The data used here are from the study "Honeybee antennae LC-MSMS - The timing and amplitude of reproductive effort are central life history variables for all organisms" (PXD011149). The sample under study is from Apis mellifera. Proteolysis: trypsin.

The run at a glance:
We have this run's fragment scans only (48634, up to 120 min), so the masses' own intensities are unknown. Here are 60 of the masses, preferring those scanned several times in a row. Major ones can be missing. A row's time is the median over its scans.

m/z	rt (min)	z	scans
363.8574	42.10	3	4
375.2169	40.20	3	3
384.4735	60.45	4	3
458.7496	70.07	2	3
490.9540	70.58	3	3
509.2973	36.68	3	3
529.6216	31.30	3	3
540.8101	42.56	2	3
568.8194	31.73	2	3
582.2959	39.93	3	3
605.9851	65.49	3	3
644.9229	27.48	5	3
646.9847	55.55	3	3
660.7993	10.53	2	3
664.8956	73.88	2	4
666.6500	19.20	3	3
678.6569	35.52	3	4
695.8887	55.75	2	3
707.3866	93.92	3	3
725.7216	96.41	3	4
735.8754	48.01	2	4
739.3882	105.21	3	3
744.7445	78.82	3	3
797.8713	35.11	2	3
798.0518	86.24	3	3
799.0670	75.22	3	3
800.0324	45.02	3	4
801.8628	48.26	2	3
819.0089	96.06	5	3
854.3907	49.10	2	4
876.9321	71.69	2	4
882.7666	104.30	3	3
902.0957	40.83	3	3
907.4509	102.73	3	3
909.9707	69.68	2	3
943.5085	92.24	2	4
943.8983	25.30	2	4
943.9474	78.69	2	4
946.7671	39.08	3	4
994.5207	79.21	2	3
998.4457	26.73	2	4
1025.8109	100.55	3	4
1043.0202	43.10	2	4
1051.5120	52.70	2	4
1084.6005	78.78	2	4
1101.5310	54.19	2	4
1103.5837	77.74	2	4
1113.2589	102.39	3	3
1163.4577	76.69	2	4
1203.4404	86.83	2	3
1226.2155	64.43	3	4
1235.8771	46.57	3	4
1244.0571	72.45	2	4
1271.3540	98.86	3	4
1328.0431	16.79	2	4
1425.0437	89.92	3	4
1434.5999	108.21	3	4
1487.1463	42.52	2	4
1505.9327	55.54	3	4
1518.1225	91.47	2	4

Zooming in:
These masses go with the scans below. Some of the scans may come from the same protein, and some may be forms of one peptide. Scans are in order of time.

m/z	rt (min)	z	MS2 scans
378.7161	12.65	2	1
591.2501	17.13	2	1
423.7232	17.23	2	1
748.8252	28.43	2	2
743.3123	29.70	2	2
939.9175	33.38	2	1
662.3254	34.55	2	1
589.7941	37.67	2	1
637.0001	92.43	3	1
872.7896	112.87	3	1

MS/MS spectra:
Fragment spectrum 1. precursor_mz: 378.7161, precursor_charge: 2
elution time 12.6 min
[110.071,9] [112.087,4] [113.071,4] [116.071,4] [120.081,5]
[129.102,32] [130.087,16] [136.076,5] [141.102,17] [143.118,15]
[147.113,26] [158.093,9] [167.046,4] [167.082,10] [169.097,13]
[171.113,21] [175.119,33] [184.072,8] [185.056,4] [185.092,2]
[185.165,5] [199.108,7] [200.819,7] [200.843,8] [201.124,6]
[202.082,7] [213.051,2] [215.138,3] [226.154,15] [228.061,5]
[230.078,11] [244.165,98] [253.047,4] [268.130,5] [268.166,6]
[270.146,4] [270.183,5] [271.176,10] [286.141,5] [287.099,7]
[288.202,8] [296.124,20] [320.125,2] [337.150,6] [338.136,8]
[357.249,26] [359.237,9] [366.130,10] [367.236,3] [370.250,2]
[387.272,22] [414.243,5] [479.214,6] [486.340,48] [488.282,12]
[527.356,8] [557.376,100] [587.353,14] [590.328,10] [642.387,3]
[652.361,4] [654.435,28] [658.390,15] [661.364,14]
Proposed peptides:
1) NDGILPK [99%]
Fragment ions:
129.102: y1-H2O
130.087: y1-NH3
147.113: y1
202.082: a2
213.051: b2-NH3
226.154: y2-H2O
230.078: b2
244.165: y2
286.141: int DGI
287.099: b3
357.249: y3
527.356: y5
642.387: y6

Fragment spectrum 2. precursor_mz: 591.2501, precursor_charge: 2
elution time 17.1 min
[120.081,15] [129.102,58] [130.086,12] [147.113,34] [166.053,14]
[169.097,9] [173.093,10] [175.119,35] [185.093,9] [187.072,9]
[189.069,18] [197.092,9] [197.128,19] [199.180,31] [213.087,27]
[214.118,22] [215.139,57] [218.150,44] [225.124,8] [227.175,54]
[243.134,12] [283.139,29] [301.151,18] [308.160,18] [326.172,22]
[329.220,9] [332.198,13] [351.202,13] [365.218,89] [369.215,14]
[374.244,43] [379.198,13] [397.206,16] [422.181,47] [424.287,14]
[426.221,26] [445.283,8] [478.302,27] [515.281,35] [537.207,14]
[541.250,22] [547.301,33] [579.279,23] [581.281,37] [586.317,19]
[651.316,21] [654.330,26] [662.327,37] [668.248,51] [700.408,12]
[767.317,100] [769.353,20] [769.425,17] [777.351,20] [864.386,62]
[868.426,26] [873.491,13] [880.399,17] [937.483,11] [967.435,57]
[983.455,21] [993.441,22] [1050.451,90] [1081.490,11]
Proposed peptides:
1) MGESDDC[+57.0215]LVR [99%]
Fragment ions:
175.119: y1
189.069: b2
547.301: y4
662.327: y5
777.351: y6
864.386: y7
1050.451: y9
Apparently also in the isolation window: VPDVDIDGHGR/2 at m/z 590.29, with b2 197.128, y4 426.221, y5 541.250, y6 654.330, y7 769.353, y8 868.426, y9 983.455

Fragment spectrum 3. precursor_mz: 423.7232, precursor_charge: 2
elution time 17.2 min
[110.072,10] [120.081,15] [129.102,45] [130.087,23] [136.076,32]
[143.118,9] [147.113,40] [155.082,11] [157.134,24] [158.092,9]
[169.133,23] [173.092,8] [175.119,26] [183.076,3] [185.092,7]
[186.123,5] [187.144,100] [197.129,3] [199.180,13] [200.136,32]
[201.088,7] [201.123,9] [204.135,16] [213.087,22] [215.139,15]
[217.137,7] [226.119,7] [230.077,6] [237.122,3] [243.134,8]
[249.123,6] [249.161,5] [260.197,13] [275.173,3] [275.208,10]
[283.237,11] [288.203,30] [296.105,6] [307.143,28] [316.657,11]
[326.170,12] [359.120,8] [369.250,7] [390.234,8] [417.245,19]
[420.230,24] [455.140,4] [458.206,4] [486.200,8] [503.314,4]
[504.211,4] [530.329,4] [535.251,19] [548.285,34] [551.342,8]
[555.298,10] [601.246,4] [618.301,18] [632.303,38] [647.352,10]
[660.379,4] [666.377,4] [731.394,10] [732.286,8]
Proposed peptides:
1) TIPDLC[+57.0215]K [85%]
2) something unlisted [15%]
Fragment ions:
129.102: y1-H2O
130.087: y1-NH3
147.113: y1
187.144: a2
197.129: b2-H2O
215.139: b2
307.143: y2
316.657: y5++
326.170: int IPD
420.230: y3
486.200: int PDLC[+57.0215]
535.251: y4
632.303: y5

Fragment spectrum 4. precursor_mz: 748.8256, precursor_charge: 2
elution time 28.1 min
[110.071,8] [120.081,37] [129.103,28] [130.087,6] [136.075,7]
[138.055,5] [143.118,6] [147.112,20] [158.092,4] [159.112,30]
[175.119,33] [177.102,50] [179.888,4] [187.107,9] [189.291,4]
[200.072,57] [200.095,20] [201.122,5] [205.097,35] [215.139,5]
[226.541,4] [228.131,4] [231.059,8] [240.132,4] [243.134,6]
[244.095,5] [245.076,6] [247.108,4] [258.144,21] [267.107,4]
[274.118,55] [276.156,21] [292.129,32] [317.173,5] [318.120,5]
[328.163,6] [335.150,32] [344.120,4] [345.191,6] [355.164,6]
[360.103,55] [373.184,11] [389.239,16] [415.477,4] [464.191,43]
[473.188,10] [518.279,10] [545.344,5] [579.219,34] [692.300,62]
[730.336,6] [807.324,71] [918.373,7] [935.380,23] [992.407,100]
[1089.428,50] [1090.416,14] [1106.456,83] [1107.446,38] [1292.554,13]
Proposed peptides:
1) GFSVNGQDIDEC[+57.0215]R [99%]
Fragment ions:
120.081: Imm-F
158.092: y1-NH3
159.112: int SV-CO
175.119: y1
177.102: a2
187.107: int SV
205.097: b2
245.076: int DE
274.118: b3-H2O
292.129: b3
318.120: y2-NH3
335.150: y2
373.184: b4-H2O
464.191: y3
473.188: int DIDE
579.219: y4
692.300: y5
807.324: y6
918.373: y7-NH3
935.380: y7
992.407: y8
1089.428: y9-NH3
1106.456: y9
1292.554: y11

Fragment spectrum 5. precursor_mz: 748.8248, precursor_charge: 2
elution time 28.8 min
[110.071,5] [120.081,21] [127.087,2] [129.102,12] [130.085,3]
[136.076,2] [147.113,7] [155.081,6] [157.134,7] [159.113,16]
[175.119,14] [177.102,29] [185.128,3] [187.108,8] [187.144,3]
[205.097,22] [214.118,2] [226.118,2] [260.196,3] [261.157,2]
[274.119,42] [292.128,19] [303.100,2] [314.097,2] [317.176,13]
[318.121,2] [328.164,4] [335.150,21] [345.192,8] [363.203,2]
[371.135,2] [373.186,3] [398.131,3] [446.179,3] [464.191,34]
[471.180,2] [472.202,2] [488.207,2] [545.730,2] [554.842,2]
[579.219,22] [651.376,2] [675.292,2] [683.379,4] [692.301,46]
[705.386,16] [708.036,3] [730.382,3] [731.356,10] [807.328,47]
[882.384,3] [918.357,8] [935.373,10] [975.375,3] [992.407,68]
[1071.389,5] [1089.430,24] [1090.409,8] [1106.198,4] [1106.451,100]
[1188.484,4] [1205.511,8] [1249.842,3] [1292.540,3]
Same precursor as scan 4. Recurring here: that scan's y2, y3, y4, y5, y6, y8, y9 and y11.
Proposed peptides:
1) GFSVNGQDIDEC[+57.0215]R [99%]
Fragment ions:
120.081: Imm-F
159.113: int SV-CO
175.119: y1
177.102: a2
187.108: int SV
205.097: b2
214.118: int VN
274.119: b3-H2O
292.128: b3
318.121: y2-NH3
335.150: y2
373.186: b4-H2O
446.179: y3-H2O
464.191: y3
472.202: int QDID
579.219: y4
692.301: y5
807.328: y6
918.357: y7-NH3
975.375: y8-NH3
992.407: y8
1089.430: y9-NH3
1106.451: y9
1188.484: y10-NH3
1205.511: y10
1292.540: y11

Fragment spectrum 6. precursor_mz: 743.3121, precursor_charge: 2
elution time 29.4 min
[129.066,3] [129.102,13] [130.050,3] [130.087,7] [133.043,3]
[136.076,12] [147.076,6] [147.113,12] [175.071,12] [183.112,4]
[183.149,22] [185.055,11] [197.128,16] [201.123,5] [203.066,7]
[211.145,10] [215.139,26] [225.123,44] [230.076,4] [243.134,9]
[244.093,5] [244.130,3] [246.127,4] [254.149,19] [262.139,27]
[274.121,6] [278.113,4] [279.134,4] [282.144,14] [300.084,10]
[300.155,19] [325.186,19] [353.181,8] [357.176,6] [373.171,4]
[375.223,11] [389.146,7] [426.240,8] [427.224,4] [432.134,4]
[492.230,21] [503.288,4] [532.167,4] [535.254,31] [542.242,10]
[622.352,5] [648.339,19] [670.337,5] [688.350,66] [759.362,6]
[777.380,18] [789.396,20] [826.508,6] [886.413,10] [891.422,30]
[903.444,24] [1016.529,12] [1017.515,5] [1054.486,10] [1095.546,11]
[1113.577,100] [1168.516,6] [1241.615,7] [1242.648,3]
Proposed peptides:
1) DSDNYNELC[+57.0215]LDK [99%]
Fragment ions:
129.102: y1-H2O
130.087: y1-NH3
133.043: Imm-C(cam)
136.076: Imm-Y
147.113: y1
175.071: a2
185.055: b2-H2O
203.066: b2
244.130: y2-H2O
262.139: y2
300.084: b3-H2O
357.176: int NEL
375.223: y3
389.146: int C[+57.0215]LD
432.134: b4
535.254: y4
648.339: y5
777.380: y6
891.422: y7
1054.486: y8
Apparently also in the isolation window: ELGAPLNTPVTEDK/2 at m/z 742.39, with b2 243.134, b3 300.155, y4 492.230, y6 688.350, y7 789.396, y8 903.444, y9 1016.529, y10 1113.577

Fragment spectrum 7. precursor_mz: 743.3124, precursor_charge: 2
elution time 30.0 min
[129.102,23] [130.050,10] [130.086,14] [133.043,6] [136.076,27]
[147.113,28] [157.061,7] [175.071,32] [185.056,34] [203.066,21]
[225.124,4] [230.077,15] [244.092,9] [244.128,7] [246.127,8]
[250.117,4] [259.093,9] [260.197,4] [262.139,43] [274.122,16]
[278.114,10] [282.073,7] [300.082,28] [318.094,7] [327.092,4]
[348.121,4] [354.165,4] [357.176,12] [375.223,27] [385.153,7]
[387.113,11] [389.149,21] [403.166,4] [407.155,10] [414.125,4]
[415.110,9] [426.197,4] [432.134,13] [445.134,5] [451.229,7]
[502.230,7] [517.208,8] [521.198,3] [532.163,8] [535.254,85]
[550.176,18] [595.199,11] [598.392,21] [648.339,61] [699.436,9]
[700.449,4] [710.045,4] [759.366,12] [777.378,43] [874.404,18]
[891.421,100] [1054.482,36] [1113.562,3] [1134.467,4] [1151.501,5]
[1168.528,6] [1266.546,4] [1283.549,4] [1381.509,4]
Same precursor as scan 6. Recurring here: scan 6's y1, y2, y3, y4, y5, y6, y7 and y8.
Proposed peptides:
1) DSDNYNELC[+57.0215]LDK [99%]
Fragment ions:
129.102: y1-H2O
130.086: y1-NH3
133.043: Imm-C(cam)
136.076: Imm-Y
147.113: y1
175.071: a2
185.056: b2-H2O
203.066: b2
230.077: int DN
244.092: int NE
244.128: y2-H2O
246.127: int LC[+57.0215]-CO
250.117: int NY-CO
262.139: y2
274.122: int LC[+57.0215]
278.114: int NY
300.082: b3-H2O
318.094: b3
357.176: int NEL
375.223: y3
385.153: int ELC[+57.0215]-H2O
389.149: int C[+57.0215]LD
403.166: int ELC[+57.0215]
407.155: int YNE
414.125: b4-H2O
415.110: b4-NH3
432.134: b4
502.230: int LC[+57.0215]LD
517.208: int NELC[+57.0215]
521.198: int NYNE
535.254: y4
595.199: b5
648.339: y5
759.366: y6-H2O
777.378: y6
874.404: y7-NH3
891.421: y7
1054.482: y8
1151.501: y9-NH3
1168.528: y9
1283.549: y10

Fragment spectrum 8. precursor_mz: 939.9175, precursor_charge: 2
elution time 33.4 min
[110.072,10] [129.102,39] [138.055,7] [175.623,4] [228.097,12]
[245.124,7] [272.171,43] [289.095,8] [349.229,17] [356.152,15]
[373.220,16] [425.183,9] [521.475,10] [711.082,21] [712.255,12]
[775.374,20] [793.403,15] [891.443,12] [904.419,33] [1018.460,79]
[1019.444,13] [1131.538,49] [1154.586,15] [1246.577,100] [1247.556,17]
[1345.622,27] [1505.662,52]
Proposed peptides:
1) SGTQC[+57.0215]VDINEC[+57.0215]ELTPR [99%]
Fragment ions:
228.097: b3-H2O
272.171: y2
289.095: int QC[+57.0215]
356.152: b4-H2O
373.220: y3
775.374: y6
904.419: y7
1018.460: y8
1131.538: y9
1246.577: y10
1345.622: y11
1505.662: y12

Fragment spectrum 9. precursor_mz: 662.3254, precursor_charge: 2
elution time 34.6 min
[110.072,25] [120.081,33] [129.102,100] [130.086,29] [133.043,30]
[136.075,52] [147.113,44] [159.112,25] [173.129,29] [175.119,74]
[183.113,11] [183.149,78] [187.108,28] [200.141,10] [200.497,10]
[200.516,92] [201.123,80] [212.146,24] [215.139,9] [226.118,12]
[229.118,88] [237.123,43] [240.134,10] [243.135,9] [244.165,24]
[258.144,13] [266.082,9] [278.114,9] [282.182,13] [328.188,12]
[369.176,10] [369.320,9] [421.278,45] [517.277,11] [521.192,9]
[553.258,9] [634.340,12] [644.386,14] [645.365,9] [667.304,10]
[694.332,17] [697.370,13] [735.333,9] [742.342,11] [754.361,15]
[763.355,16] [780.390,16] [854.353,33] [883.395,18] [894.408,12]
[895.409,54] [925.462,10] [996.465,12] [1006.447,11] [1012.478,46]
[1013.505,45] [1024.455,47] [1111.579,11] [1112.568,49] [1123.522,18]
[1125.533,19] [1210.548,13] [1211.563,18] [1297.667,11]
Proposed peptides:
1) ISVEDINNYEK [99%]
Fragment ions:
129.102: y1-H2O
130.086: y1-NH3
136.075: Imm-Y
147.113: y1
173.129: a2
183.113: b2-H2O
201.123: b2
258.144: y2-H2O
282.182: b3-H2O
553.258: y4
667.304: y5
754.361: b7-NH3
763.355: y6-NH3
780.390: y6
895.409: y7
1006.447: y8-H2O
1024.455: y8
1123.522: y9
1210.548: y10

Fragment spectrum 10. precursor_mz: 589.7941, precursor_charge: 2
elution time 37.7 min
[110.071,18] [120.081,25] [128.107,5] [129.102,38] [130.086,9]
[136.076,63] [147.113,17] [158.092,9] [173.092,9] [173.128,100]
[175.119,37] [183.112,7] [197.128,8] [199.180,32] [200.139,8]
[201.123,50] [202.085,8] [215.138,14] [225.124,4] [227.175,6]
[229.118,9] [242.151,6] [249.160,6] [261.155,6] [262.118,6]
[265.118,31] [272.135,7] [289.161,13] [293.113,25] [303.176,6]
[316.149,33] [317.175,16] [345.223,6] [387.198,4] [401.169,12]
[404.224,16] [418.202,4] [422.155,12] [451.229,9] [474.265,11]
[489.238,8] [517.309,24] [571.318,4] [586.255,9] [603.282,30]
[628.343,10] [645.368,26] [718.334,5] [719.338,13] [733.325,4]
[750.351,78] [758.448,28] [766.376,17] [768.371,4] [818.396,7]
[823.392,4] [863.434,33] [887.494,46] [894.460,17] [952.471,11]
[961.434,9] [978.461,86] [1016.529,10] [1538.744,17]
Proposed peptides:
1) SLDIYPNNSR [75%]
2) something unlisted [25%]
Fragment ions:
136.076: Imm-Y
158.092: y1-NH3
173.128: a2
175.119: y1
183.112: b2-H2O
201.123: b2
229.118: int LD
316.149: b3
733.325: y6-NH3
750.351: y6
863.434: y7
961.434: y8-NH3
978.461: y8
Apparently also in the isolation window: YEELQITAGR/2 at m/z 590.30, with b2 293.113, y3 303.176, y4 404.224, b3 422.155, y5 517.309, y6 645.368, y7 758.448, y8 887.494, y9 1016.529

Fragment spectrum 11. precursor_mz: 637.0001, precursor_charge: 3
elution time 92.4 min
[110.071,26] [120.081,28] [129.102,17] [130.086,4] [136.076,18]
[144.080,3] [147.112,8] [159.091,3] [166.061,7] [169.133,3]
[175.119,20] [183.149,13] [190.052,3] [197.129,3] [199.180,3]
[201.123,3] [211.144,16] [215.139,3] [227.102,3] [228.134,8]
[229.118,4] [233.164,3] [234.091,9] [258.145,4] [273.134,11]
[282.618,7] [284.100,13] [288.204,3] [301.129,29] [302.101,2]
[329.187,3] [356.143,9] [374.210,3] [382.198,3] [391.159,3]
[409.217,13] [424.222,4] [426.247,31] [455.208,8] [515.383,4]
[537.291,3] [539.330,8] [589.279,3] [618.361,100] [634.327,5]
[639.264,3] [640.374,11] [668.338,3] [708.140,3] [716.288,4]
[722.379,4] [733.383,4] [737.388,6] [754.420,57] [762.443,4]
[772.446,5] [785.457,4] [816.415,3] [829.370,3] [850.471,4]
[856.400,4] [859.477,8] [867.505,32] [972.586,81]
Proposed peptides:
1) C[+57.0215]TPEEVLNVLNTLPGPR [99%]
Fragment ions:
175.119: y1
234.091: a2
329.187: y3
356.143: int PEE
409.217: y4-NH3
426.247: y4
539.330: y5
640.374: y6
716.288: b6
737.388: y7-NH3
754.420: y7
829.370: b7
850.471: y8-NH3
867.505: y8

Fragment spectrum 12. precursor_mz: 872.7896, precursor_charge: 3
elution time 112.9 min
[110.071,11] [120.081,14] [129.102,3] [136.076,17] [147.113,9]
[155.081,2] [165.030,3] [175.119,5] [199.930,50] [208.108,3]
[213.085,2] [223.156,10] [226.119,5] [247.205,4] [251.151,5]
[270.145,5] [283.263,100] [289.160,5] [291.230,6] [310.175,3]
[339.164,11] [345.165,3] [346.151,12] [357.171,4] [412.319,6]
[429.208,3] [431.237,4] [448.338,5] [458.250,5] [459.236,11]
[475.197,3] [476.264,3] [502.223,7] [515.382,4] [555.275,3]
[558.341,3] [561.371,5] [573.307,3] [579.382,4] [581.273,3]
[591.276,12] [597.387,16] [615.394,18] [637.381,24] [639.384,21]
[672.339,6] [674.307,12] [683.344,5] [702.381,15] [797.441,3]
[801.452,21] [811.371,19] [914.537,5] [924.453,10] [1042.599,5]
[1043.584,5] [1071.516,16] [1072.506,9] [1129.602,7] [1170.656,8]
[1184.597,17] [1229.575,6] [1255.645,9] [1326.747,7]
Proposed peptides: no confident match

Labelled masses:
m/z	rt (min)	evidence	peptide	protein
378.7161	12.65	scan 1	NDGILPK	40S ribosomal protein S21 (A0A7M7GNC7)
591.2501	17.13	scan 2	MGESDDC[+57.0215]LVR	40S ribosomal protein S21 (A0A7M7GNC7)
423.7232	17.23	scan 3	TIPDLC[+57.0215]K	Fibrillin-2 (A0A7M7MRJ5)
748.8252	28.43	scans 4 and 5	GFSVNGQDIDEC[+57.0215]R	Fibrillin-2 (A0A7M7MRJ5)
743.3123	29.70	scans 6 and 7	DSDNYNELC[+57.0215]LDK	Fibrillin-2 (A0A7M7MRJ5)
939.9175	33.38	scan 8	SGTQC[+57.0215]VDINEC[+57.0215]ELTPR	Fibrillin-2 (A0A7M7MRJ5)
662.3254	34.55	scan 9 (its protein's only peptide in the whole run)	ISVEDINNYEK	DnaJ homolog subfamily C member 9 isoform X2 (A0A7M7R7L1) (rests on one peptide)
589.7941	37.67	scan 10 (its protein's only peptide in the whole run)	SLDIYPNNSR (uncertain)	Protein arginine N-methyltransferase 9 (A0A7M7LNM7), if the peptide is right (rests on one peptide)
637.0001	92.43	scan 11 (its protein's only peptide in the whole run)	C[+57.0215]TPEEVLNVLNTLPGPR	Nuclear cap-binding protein subunit 1 (A0A7M7H1F6) (rests on one peptide)
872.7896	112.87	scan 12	not assigned	-

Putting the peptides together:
- Scans 1 and 2: 2 peptides of 40S ribosomal protein S21 (551479, A0A7M7GNC7). These scans cover residues 62-71 and 75-81 of its 83 residues.
- Scans 3, 4, 5, 6, 7 and 8: 4 peptides of Fibrillin-2 (LOC100577456, A0A7M7MRJ5). These scans cover residues 2385-2416 and 2440-2455 of its 2876 residues.